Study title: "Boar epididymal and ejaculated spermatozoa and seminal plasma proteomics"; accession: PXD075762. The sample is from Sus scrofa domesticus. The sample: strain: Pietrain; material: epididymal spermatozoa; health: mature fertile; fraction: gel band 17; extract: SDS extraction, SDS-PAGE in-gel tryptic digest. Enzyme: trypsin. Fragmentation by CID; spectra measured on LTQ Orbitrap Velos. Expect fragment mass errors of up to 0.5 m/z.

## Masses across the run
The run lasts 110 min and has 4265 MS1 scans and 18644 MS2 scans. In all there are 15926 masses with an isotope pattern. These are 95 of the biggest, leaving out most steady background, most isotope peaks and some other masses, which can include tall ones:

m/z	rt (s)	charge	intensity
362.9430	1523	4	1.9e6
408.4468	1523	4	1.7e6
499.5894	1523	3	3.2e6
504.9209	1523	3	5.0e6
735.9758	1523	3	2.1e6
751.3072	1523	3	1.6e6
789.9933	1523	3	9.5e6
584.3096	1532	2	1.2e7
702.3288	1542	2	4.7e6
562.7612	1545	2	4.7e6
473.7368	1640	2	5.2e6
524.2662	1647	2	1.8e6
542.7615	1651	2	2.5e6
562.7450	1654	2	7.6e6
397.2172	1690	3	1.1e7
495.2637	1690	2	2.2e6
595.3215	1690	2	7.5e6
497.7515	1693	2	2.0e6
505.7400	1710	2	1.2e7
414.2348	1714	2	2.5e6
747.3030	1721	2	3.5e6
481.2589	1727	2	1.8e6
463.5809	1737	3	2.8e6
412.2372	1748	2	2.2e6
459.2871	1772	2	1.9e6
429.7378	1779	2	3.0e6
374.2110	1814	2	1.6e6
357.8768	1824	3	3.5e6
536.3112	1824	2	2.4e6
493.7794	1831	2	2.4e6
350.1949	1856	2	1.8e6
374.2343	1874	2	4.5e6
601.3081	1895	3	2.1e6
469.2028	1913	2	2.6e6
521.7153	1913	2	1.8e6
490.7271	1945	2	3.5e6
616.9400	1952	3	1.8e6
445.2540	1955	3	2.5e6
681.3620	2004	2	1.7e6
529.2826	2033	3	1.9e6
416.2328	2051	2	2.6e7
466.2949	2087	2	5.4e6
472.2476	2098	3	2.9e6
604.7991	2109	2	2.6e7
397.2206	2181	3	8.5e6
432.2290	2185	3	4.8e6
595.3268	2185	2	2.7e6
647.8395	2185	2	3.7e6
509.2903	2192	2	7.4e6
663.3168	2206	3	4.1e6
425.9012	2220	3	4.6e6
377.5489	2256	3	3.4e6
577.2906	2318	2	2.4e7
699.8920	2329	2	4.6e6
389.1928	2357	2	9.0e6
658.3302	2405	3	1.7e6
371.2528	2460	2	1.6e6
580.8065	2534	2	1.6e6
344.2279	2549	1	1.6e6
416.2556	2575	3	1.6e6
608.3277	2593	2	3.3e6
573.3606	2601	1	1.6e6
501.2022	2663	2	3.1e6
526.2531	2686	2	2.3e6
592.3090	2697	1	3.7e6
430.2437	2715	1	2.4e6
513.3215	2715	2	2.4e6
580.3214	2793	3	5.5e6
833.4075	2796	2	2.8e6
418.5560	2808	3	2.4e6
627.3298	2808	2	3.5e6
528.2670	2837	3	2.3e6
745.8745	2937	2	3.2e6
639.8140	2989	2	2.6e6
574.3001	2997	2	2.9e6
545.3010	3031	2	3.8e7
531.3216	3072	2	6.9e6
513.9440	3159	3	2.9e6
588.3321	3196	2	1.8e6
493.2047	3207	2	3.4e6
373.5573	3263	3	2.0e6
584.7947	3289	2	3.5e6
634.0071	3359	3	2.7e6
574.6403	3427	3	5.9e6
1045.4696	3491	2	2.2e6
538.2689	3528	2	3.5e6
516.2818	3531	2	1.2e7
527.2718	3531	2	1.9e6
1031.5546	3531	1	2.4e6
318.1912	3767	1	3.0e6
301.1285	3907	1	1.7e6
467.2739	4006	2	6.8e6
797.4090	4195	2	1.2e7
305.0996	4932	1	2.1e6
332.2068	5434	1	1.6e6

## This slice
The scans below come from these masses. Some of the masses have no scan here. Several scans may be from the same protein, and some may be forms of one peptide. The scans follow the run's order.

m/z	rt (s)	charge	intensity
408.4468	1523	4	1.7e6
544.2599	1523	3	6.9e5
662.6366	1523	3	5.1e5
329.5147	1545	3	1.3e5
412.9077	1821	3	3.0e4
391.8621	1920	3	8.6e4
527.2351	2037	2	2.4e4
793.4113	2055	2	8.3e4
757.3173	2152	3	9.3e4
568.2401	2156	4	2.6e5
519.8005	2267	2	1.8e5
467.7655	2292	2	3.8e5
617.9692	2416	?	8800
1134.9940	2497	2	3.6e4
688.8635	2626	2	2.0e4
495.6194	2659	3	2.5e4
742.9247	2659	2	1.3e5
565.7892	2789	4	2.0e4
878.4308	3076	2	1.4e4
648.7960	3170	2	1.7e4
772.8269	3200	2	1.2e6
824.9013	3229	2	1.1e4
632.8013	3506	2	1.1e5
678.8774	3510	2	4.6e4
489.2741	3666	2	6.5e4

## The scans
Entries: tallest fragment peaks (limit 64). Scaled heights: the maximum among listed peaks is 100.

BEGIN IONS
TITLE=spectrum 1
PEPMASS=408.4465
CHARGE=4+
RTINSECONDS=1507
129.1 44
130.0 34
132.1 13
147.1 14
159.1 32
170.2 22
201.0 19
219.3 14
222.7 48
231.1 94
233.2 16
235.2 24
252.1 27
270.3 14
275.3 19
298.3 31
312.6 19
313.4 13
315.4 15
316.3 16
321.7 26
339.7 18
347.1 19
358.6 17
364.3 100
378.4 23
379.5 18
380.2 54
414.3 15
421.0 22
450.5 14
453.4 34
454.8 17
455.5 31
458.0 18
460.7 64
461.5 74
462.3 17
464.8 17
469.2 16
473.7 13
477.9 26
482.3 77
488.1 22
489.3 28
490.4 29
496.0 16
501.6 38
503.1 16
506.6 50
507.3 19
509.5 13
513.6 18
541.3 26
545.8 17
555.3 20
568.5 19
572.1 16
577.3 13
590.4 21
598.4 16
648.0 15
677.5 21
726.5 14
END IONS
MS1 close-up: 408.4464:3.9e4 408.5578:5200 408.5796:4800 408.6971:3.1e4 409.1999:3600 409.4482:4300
Top candidate: NHC(cam)EGKDLSEWKK
Confidence: 99%
Labelled peaks: 147.1 is y1; 275.3 is y2; 461.5 is y3; 590.4 is y4; 677.5 is y5; 453.4 is y7^2+; 545.8 is y9^2+; 460.7 is y11^3+; 506.6 is y12^3+; 252.1 is b2; 541.3 is b4; 598.4 is b5; 726.5 is b6; 477.9 is b8^2+; 159.1 is W immonium; 462.3 is y3 M+1

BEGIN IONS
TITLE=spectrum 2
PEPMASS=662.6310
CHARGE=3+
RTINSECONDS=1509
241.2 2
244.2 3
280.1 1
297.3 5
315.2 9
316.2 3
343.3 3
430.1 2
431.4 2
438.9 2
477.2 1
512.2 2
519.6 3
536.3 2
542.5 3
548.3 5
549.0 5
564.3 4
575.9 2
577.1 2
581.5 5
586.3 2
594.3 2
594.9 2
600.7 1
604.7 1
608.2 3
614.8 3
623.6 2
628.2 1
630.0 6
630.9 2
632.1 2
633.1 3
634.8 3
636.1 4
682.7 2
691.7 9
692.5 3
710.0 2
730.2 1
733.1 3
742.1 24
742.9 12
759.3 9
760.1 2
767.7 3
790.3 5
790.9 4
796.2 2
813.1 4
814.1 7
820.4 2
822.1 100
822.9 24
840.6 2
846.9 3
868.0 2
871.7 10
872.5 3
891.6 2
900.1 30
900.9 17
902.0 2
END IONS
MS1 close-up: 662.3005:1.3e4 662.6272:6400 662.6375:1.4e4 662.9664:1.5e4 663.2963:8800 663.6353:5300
Top candidate: GEGVC(cam)TTQN(deam)SQQC(cam)M(ox)LKK
Confidence: 40%
Could also be: GEGVC(cam)TTQNSQQC(cam)M(ox)LKK at M+1 - 15%; GEGVC(cam)TTQ(deam)NSQQC(cam)M(ox)LKK - 15%; GEGVC(cam)TTQNSQ(deam)QC(cam)M(ox)LKK - 10%
Labelled peaks (top candidate): 691.7 is y11^2+; 742.1 is y12^2+; 822.1 is y13^2+; 871.7 is y14^2+; 900.1 is y15^2+; 244.2 is b3; 343.3 is b4; 315.2 is a4

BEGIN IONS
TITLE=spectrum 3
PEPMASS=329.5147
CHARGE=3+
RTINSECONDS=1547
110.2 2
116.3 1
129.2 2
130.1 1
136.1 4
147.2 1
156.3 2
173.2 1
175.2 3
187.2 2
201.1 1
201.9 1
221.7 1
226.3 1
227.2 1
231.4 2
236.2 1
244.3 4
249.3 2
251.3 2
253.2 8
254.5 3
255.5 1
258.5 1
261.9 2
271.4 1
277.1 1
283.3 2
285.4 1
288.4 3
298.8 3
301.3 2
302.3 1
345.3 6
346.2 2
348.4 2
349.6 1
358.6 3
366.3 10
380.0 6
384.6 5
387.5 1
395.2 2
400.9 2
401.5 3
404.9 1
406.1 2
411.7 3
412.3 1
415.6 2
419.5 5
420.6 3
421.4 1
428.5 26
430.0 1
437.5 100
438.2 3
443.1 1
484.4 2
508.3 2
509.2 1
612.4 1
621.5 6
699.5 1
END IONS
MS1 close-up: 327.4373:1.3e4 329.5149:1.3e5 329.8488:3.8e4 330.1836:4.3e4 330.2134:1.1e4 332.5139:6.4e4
Top candidate: IDHLYTPK
Confidence: 99%
Labelled peaks: 244.3 is y2; 345.3 is y3; 621.5 is y5; 380.0 is y6^2+; 437.5 is y7^2+; 366.3 is b3; 129.2 is y1-H2O; 428.5 is y7-H2O^2+; 136.1 is Y immonium

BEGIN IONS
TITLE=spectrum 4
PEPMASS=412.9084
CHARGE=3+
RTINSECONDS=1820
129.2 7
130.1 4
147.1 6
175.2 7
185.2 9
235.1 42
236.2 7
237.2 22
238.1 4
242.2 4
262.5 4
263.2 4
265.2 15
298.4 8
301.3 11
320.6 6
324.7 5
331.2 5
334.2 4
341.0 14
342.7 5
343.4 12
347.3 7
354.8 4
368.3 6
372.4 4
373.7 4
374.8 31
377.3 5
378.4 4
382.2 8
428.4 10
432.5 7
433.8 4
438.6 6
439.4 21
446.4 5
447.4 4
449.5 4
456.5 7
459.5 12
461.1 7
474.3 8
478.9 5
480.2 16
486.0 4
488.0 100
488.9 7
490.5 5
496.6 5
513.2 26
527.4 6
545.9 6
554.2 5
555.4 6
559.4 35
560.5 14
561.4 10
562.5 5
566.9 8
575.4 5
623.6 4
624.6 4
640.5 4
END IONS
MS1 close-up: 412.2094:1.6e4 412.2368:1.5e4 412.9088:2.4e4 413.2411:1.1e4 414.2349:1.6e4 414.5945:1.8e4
Top candidate: DFGPHKVLPVK
Confidence: 99%
Labelled peaks: 147.1 is y1; 343.4 is y3; 555.4 is y5; 459.5 is y8^2+; 488.0 is y9^2+; 374.8 is y10^3+; 263.2 is b2; 554.2 is b5; 235.1 is a2

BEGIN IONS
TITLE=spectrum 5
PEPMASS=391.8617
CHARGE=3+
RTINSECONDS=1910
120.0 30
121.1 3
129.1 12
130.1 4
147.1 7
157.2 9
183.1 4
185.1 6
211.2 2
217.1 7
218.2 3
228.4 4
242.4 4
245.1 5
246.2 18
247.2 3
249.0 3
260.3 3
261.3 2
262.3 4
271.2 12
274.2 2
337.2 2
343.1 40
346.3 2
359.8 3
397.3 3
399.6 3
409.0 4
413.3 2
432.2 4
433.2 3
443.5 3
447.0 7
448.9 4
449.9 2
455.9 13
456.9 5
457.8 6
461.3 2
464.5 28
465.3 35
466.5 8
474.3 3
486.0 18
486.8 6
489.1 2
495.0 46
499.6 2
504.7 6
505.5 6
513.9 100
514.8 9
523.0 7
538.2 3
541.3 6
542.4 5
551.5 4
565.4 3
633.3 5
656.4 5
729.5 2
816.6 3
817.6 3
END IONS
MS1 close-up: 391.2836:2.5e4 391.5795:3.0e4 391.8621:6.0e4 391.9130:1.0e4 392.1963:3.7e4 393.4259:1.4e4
Top candidate: FPLC(cam)DGSHIK
Confidence: 99%
Labelled peaks: 147.1 is y1; 260.3 is y2; 397.3 is y3; 541.3 is y5; 271.2 is y5^2+; 656.4 is y6; 465.3 is y8^2+; 513.9 is y9^2+; 343.1 is y9^3+; 245.1 is b2; 633.3 is b5; 129.1 is y1-H2O; 120.0 is F immonium

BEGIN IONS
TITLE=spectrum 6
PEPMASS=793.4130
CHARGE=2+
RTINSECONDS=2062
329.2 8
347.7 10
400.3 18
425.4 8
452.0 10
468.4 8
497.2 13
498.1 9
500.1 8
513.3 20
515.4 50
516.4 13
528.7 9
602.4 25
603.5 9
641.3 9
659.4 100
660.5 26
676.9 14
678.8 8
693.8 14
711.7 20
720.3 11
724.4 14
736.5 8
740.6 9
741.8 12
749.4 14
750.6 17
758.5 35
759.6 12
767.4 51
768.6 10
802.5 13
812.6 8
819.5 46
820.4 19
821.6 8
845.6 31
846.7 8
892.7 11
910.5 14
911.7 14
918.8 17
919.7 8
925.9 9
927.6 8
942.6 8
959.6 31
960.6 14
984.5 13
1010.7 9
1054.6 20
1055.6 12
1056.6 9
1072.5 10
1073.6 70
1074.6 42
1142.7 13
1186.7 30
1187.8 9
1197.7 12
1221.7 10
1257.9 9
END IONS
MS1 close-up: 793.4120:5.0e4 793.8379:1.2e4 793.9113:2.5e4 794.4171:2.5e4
Top candidate: AQEAINNSVGSPASIK
Confidence: 99%
Labelled peaks: 515.4 is y5; 602.4 is y6; 659.4 is y7; 758.5 is y8; 845.6 is y9; 959.6 is y10; 1073.6 is y11; 1186.7 is y12; 1257.9 is y13; 400.3 is b4; 513.3 is b5; 927.6 is b9; 984.5 is b10; 942.6 is y10-NH3; 724.4 is b7-NH3; 910.5 is b9-NH3; 1054.6 is b11-NH3; 1221.7 is b13-H2O; 516.4 is y5 M+1; 603.5 is y6 M+1; 660.5 is y7 M+1; 759.6 is y8 M+1; 846.7 is y9 M+1; 960.6 is y10 M+1; 1074.6 is y11 M+1; 1187.8 is y12 M+1

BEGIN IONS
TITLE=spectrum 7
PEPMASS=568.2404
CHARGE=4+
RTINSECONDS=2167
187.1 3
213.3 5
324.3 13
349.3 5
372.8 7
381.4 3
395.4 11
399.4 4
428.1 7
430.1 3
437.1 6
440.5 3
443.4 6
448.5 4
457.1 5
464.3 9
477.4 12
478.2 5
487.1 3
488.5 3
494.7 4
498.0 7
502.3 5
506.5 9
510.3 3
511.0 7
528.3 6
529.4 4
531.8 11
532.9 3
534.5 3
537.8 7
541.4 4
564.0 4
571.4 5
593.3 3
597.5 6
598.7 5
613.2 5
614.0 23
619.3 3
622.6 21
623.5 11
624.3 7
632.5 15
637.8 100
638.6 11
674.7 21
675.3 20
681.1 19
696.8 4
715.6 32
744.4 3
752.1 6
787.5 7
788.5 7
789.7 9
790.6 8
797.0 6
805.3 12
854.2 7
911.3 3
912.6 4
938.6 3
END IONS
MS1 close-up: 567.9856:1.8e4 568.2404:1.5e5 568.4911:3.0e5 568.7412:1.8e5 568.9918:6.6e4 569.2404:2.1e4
Top candidate: ETEGM(ox)NYWQGWKNHC(cam)EGK
Confidence: 98%
Labelled peaks: 744.4 is y6; 622.6 is y10^2+; 715.6 is y11^2+; 477.4 is y11^3+; 797.0 is y12^2+; 531.8 is y12^3+; 637.8 is y15^3+

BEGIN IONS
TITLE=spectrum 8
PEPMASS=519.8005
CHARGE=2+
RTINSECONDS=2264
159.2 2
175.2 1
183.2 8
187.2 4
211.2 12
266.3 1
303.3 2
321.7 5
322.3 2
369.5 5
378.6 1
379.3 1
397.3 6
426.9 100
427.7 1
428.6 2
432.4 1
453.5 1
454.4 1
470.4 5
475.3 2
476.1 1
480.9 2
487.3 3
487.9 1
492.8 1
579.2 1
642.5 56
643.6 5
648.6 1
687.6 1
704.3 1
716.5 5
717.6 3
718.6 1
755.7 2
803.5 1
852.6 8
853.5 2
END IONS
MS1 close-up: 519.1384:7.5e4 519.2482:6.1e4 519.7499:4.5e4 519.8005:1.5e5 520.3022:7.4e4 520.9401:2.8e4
Top candidate: VSPLPIEQR
Confidence: 99%
Labelled peaks: 303.3 is y2; 642.5 is y5; 321.7 is y5^2+; 755.7 is y6; 852.6 is y7; 426.9 is y7^2+; 470.4 is y8^2+; 187.2 is b2; 397.3 is b4; 159.2 is a2; 643.6 is y5 M+1; 853.5 is y7 M+1

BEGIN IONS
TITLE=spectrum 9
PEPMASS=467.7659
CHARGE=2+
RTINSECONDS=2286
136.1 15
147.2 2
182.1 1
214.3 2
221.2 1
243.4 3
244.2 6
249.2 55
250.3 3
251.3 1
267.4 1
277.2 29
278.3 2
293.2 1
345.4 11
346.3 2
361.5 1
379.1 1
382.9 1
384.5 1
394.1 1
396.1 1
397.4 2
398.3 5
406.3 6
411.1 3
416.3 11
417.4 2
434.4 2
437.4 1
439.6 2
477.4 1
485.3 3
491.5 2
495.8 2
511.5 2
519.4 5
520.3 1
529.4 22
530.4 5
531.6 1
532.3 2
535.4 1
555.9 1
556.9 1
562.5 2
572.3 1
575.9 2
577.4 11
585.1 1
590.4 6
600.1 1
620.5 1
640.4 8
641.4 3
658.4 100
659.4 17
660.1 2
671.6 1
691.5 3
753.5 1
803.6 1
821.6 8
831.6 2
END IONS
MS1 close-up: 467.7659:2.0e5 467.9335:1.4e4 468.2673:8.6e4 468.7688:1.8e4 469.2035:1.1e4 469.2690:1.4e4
Top candidate: IM(diox)ELVLGK
Confidence: 90%
Labelled peaks: 416.3 is y4; 529.4 is y5; 658.4 is y6; 821.6 is y7; 277.2 is b2; 406.3 is b3; 519.4 is b4; 398.3 is y4-H2O; 640.4 is y6-H2O; 249.2 is a2; 590.4 is a5; 417.4 is y4 M+1; 520.3 is b4 M+1; 530.4 is y5 M+1; 659.4 is y6 M+1

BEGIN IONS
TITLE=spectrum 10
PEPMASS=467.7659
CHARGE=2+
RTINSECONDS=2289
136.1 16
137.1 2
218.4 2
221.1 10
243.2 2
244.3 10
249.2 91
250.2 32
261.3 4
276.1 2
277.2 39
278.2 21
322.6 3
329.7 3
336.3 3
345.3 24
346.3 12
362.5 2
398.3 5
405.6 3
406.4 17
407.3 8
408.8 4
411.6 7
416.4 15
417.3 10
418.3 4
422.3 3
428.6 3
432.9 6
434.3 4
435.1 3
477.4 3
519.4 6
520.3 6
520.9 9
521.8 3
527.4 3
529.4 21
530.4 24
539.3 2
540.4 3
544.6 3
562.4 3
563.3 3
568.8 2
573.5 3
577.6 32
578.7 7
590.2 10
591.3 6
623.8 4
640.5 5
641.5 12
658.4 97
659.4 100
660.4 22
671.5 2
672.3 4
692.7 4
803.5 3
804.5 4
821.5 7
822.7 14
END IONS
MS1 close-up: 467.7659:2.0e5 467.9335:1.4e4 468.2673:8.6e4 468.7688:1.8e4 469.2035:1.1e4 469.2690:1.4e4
The same precursor as scan 9 and at about the same time. Shared peaks include scan 9's b2, b3, b4, y4, y5, y6 and y7.
Top candidate: IM(diox)ELVLGK
Confidence: 90%
Labelled peaks: 416.4 is y4; 529.4 is y5; 658.4 is y6; 821.5 is y7; 277.2 is b2; 406.4 is b3; 519.4 is b4; 398.3 is y4-H2O; 640.5 is y6-H2O; 641.5 is y6-NH3; 803.5 is y7-H2O; 804.5 is y7-NH3; 249.2 is a2

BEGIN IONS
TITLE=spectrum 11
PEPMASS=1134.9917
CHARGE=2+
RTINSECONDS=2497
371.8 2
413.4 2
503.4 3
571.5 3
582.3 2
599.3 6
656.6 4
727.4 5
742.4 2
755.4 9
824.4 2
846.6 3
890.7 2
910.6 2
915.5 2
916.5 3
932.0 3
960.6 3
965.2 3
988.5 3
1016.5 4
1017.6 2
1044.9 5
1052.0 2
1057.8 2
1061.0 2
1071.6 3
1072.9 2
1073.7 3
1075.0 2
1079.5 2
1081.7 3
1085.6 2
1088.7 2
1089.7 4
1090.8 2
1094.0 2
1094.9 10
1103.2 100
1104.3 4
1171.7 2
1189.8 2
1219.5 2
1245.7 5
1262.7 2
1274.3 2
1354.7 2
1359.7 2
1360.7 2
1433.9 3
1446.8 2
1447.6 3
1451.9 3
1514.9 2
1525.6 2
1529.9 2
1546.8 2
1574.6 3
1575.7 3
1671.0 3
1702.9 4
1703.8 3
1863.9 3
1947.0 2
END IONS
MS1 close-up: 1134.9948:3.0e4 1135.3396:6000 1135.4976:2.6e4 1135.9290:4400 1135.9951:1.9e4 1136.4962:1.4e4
Top candidate: C(pyrocam)LRGEGVC(cam)TTQNSQQC(cam)M(ox)LK
Confidence: 70%
Labelled peaks: 1514.9 is y12; 1671.0 is y14; 599.3 is b5; 755.4 is b7; 915.5 is b8; 1016.5 is b9; 1245.7 is b11; 1359.7 is b12; 1446.8 is b13; 1574.6 is b14; 1702.9 is b15; 582.3 is b5-NH3; 571.5 is a5; 727.4 is a7; 988.5 is a9; 1089.7 is a10; 1546.8 is a14; 1017.6 is b9 M+1; 1360.7 is b12 M+1; 1575.7 is b14 M+1; 1703.8 is b15 M+1

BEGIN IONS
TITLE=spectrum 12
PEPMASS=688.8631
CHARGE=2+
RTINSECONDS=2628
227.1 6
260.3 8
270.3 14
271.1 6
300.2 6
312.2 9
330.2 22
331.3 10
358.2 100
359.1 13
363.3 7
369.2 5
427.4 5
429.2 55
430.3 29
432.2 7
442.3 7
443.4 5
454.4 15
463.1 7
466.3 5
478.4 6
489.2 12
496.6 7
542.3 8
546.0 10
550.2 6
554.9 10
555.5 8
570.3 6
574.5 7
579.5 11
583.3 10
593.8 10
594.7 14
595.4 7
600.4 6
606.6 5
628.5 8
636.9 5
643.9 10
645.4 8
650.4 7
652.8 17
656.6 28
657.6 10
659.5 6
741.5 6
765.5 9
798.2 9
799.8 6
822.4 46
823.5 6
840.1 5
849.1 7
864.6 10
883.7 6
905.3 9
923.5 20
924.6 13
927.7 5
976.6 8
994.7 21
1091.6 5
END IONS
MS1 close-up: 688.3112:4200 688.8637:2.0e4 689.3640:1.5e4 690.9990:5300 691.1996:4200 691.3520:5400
Top candidate: GLVIATGDATVM(ox)GR
Confidence: 99%
Labelled peaks: 478.4 is y4; 579.5 is y5; 650.4 is y6; 765.5 is y7; 822.4 is y8; 923.5 is y9; 994.7 is y10; 270.3 is b3; 454.4 is b5; 555.5 is b6; 976.6 is y10-H2O; 823.5 is y8 M+1; 924.6 is y9 M+1

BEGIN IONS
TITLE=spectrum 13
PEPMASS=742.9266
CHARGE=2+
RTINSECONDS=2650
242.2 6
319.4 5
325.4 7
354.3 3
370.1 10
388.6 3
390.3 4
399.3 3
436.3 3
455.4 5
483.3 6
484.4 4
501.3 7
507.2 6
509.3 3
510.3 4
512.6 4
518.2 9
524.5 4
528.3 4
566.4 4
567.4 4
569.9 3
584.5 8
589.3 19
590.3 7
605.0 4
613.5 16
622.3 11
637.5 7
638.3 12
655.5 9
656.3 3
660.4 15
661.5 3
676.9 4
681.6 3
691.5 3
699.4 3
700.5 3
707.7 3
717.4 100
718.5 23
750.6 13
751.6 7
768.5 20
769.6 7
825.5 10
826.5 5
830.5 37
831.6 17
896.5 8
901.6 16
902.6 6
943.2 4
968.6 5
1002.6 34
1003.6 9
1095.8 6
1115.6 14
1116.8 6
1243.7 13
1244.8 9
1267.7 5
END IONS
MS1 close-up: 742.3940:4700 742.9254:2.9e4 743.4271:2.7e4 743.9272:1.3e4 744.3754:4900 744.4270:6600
Top candidate: IQQLTALGAAQATAK
Confidence: 99%
Labelled peaks: 390.3 is y4; 518.2 is y5; 589.3 is y6; 660.4 is y7; 717.4 is y8; 830.5 is y9; 901.6 is y10; 1002.6 is y11; 1115.6 is y12; 1243.7 is y13; 622.3 is y13^2+; 242.2 is b2; 370.1 is b3; 483.3 is b4; 584.5 is b5; 655.5 is b6; 768.5 is b7; 825.5 is b8; 896.5 is b9; 1267.7 is b13; 501.3 is y5-NH3; 699.4 is y8-H2O; 613.5 is y13-H2O^2+; 566.4 is b5-H2O; 567.4 is b5-NH3; 637.5 is b6-H2O; 638.3 is b6-NH3; 750.6 is b7-H2O; 455.4 is a4; 590.3 is y6 M+1; 656.3 is b6 M+1; 661.5 is y7 M+1; 718.5 is y8 M+1; 769.6 is b7 M+1; 826.5 is b8 M+1; 831.6 is y9 M+1; 902.6 is y10 M+1; 1003.6 is y11 M+1; 1116.8 is y12 M+1; 1244.8 is y13 M+1

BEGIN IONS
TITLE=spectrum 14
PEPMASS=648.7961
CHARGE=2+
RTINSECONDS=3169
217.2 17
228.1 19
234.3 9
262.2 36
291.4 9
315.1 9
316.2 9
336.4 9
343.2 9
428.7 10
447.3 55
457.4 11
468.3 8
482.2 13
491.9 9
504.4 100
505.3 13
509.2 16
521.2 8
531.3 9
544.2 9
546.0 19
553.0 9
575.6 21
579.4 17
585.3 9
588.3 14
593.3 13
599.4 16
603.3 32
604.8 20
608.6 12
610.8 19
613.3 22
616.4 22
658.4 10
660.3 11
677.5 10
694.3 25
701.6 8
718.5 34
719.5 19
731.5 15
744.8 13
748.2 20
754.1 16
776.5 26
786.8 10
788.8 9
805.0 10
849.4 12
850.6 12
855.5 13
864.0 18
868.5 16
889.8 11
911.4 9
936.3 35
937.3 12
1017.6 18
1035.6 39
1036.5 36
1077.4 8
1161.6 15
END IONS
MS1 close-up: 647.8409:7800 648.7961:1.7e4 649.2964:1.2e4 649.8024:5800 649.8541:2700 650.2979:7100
Top candidate: FNVW(diox)DVGGQDK
Confidence: 90%
Labelled peaks: 447.3 is y4; 504.4 is y5; 603.3 is y6; 718.5 is y7; 936.3 is y8; 1035.6 is y9; 575.6 is y10^2+; 579.4 is b4; 694.3 is b5; 850.6 is b7; 343.2 is b3-H2O; 776.5 is b6-NH3; 234.3 is a2; 262.2 is y2 or b2; 1017.6 is b9-H2O or y9-H2O; 505.3 is y5 M+1; 719.5 is y7 M+1; 937.3 is y8 M+1

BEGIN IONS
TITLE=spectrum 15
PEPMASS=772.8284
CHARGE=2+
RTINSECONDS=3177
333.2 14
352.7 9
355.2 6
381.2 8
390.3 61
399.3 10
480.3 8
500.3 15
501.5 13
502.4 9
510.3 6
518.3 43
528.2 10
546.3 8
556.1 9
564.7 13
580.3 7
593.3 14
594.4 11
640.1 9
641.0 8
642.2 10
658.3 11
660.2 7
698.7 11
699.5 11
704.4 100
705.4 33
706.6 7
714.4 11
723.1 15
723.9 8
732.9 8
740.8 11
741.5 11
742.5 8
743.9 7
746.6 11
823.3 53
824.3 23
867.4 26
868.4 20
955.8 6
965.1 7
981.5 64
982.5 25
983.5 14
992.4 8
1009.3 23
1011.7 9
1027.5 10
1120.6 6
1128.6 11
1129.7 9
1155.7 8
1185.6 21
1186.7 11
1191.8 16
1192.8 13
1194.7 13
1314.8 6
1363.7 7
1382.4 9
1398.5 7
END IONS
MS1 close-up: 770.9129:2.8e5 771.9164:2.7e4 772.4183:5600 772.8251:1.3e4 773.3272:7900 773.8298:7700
Top candidate: ETEGM(ox)NYWQGWK
Confidence: 99%
Labelled peaks: 333.2 is y2; 390.3 is y3; 518.3 is y4; 704.4 is y5; 867.4 is y6; 981.5 is y7; 1128.6 is y8; 1185.6 is y9; 593.3 is y9^2+; 1027.5 is b8; 1398.5 is b11; 500.3 is y4-H2O; 399.3 is b4-H2O; 546.3 is b5-H2O; 660.2 is b6-H2O; 823.3 is b7-H2O; 1009.3 is b8-H2O; 705.4 is y5 M+1; 982.5 is y7 M+1; 1129.7 is y8 M+1; 1186.7 is y9 M+1

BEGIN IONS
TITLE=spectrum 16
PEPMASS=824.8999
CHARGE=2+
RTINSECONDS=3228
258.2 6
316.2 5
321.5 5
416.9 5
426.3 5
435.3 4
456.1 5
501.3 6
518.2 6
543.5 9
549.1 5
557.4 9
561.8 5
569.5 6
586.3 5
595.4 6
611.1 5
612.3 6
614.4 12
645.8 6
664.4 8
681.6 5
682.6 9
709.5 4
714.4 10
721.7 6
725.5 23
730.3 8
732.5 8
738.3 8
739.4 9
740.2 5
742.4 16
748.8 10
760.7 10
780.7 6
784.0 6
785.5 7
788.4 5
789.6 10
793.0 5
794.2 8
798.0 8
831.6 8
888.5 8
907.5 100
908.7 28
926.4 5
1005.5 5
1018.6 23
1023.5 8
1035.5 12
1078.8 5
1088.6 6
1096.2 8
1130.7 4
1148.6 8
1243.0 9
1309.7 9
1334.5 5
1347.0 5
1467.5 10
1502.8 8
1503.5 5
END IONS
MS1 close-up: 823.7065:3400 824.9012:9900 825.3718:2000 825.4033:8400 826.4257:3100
Top candidate: GQEWLQPAGYDTGVK
Confidence: 99%
Labelled peaks: 682.6 is y6; 739.4 is y7; 907.5 is y9; 1035.5 is y10; 1148.6 is y11; 732.5 is y13^2+; 614.4 is b5; 742.4 is b6; 1502.8 is b14; 664.4 is y6-H2O; 1018.6 is y10-NH3; 725.5 is b6-NH3; 586.3 is a5; 714.4 is a6; 908.7 is y9 M+1

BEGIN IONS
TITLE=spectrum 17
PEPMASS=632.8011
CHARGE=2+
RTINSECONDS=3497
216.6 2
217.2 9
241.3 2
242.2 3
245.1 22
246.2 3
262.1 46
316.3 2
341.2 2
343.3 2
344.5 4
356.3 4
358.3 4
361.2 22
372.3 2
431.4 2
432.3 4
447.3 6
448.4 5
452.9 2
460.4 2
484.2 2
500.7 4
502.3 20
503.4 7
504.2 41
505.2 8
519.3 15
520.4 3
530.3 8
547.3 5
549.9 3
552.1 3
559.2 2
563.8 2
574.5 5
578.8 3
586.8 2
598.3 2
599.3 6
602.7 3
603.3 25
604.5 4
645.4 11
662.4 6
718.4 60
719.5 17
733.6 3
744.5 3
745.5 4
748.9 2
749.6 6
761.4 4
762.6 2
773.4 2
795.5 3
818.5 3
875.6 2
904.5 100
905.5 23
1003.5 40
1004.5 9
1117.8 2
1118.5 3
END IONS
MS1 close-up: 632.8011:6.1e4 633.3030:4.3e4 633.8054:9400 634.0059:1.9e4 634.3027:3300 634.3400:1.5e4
Compared with scan 14, this peptide measures about 31.99 Da lighter. Recurring here: that scan's y4, y5, y6 and y7. Moved by the same mass: that scan's b4 to 547.3, b5 to 662.4, b7 to 818.5, y8 to 904.5, y9 to 1003.5.
Top candidate: FNVWDVGGQDK
Confidence: 99%
Labelled peaks: 447.3 is y4; 504.2 is y5; 603.3 is y6; 718.4 is y7; 904.5 is y8; 1003.5 is y9; 502.3 is y9^2+; 361.2 is b3; 547.3 is b4; 662.4 is b5; 761.4 is b6; 818.5 is b7; 1118.5 is b10; 372.3 is y3-H2O; 245.1 is b2-NH3; 343.3 is b3-H2O; 530.3 is b4-NH3; 645.4 is b5-NH3; 744.5 is b6-NH3; 519.3 is a4; 262.1 is b2 or y2; 505.2 is y5 M+1; 604.5 is y6 M+1; 719.5 is y7 M+1; 762.6 is b6 M+1; 905.5 is y8 M+1; 1004.5 is y9 M+1

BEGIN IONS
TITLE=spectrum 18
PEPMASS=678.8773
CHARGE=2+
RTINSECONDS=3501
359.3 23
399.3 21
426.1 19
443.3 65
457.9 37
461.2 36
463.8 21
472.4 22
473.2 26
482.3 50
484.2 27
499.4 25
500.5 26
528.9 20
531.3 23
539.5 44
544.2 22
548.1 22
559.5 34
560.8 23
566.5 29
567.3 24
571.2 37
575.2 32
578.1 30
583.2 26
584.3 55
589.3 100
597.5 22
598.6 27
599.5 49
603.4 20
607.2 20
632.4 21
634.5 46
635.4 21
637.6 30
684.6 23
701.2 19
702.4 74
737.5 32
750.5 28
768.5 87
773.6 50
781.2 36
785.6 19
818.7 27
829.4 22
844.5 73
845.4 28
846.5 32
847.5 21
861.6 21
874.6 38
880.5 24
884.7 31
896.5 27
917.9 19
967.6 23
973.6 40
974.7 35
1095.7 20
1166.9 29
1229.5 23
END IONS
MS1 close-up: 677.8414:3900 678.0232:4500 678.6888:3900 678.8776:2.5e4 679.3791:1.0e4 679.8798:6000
Against scan 13, this peptide measures about 128.10 Da lighter. Recurring here: scan 13's b5, b7 and b9. Shifted by that mass: scan 13's y6 to 461.2 (y5 here), y8 to 589.3 (y7 here), y9 to 702.4 (y8 here), y10 to 773.6 (y9 here), y11 to 874.6 (y10 here).
Top candidate: IQQLTALGAAQATA
Confidence: 99%
Labelled peaks: 461.2 is y5; 589.3 is y7; 702.4 is y8; 773.6 is y9; 874.6 is y10; 584.3 is b5; 768.5 is b7; 896.5 is b9; 967.6 is b10; 1095.7 is b11; 750.5 is b7-H2O

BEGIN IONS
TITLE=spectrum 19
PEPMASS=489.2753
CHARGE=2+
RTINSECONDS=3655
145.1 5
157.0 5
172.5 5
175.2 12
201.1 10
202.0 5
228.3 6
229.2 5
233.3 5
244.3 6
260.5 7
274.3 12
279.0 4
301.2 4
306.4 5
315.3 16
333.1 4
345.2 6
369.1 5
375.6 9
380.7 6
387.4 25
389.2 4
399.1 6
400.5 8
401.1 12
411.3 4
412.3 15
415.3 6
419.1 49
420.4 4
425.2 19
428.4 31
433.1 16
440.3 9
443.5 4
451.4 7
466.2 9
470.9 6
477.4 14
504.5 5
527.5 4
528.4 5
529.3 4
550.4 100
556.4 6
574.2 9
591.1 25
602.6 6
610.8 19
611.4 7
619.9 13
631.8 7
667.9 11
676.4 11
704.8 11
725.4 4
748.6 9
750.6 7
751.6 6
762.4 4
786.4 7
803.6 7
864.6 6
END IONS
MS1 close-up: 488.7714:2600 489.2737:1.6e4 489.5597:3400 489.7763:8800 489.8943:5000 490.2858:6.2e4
Top candidate: (ac)-ASNIYLVR
Confidence: 99%
Labelled peaks: 175.2 is y1; 274.3 is y2; 387.4 is y3; 550.4 is y4; 864.6 is y7; 433.1 is y7^2+; 201.1 is b2; 315.3 is b3; 428.4 is b4; 803.6 is b7; 411.3 is b4-NH3; 786.4 is b7-NH3

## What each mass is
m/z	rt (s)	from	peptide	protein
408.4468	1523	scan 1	NHC(cam)EGKDLSEWKK	Lysozyme-like protein 1 (A0A8D0UA14)
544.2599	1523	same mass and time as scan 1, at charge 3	NHC(cam)EGKDLSEWKK	Lysozyme-like protein 1 (A0A8D0UA14)
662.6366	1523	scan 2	GEGVC(cam)TTQN(deam)SQQC(cam)M(ox)LKK (modification uncertain)	ACRV1
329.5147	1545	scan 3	IDHLYTPK	NTR domain-containing protein (A0A8D1C775)
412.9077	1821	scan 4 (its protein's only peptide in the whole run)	DFGPHKVLPVK	Stabilizer of axonemal microtubules 1 (A0A8D1TH90) (rests on one peptide)
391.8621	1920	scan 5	FPLC(cam)DGSHIK	CDGSH iron-sulfur domain-containing protein 2 (A0A8D1FI88)
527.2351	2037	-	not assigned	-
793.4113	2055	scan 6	AQEAINNSVGSPASIK	Outer dynein arm-docking complex subunit 4 (A0A8D1T7N7)
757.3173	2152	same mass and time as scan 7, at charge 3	ETEGM(ox)NYWQGWKNHC(cam)EGK	Lysozyme-like protein 1 (A0A8D0UA14)
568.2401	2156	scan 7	ETEGM(ox)NYWQGWKNHC(cam)EGK	Lysozyme-like protein 1 (A0A8D0UA14)
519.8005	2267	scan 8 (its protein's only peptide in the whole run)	VSPLPIEQR	RANBP17 (rests on one peptide)
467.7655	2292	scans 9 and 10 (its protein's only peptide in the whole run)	IM(diox)ELVLGK	PR/SET domain 15 (A0A8D0MPG2) (rests on one peptide)
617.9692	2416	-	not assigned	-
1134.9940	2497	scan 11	C(pyrocam)LRGEGVC(cam)TTQNSQQC(cam)M(ox)LK (uncertain)	ACRV1, if the peptide is right
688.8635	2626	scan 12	GLVIATGDATVM(ox)GR	Sodium/potassium-transporting ATPase subunit alpha (A0A8D1XMU8)
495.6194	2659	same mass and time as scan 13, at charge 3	IQQLTALGAAQATAK	PFDN5
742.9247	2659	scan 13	IQQLTALGAAQATAK	PFDN5
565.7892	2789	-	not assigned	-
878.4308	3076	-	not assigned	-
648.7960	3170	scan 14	FNVW(diox)DVGGQDK	ARF6
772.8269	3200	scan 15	ETEGM(ox)NYWQGWK	Lysozyme-like protein 1 (A0A8D0UA14)
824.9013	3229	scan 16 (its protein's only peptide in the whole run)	GQEWLQPAGYDTGVK	CARS2 (rests on one peptide)
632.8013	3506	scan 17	FNVWDVGGQDK	ARF6
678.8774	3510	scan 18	IQQLTALGAAQATA	PFDN5
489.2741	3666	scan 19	(ac)-ASNIYLVR	SYPL1

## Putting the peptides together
- Scans 1, 7 and 15: 3 peptides of Lysozyme-like protein 1 (LOC100517051, A0A8D0UA14). These scans cover residues 119-143 of its 148 residues.
- Scans 13 and 18: 2 peptides of Prefoldin subunit 5 (PFDN5, A0A4X1WBA6). These scans cover residues 139-153 of its 154 residues.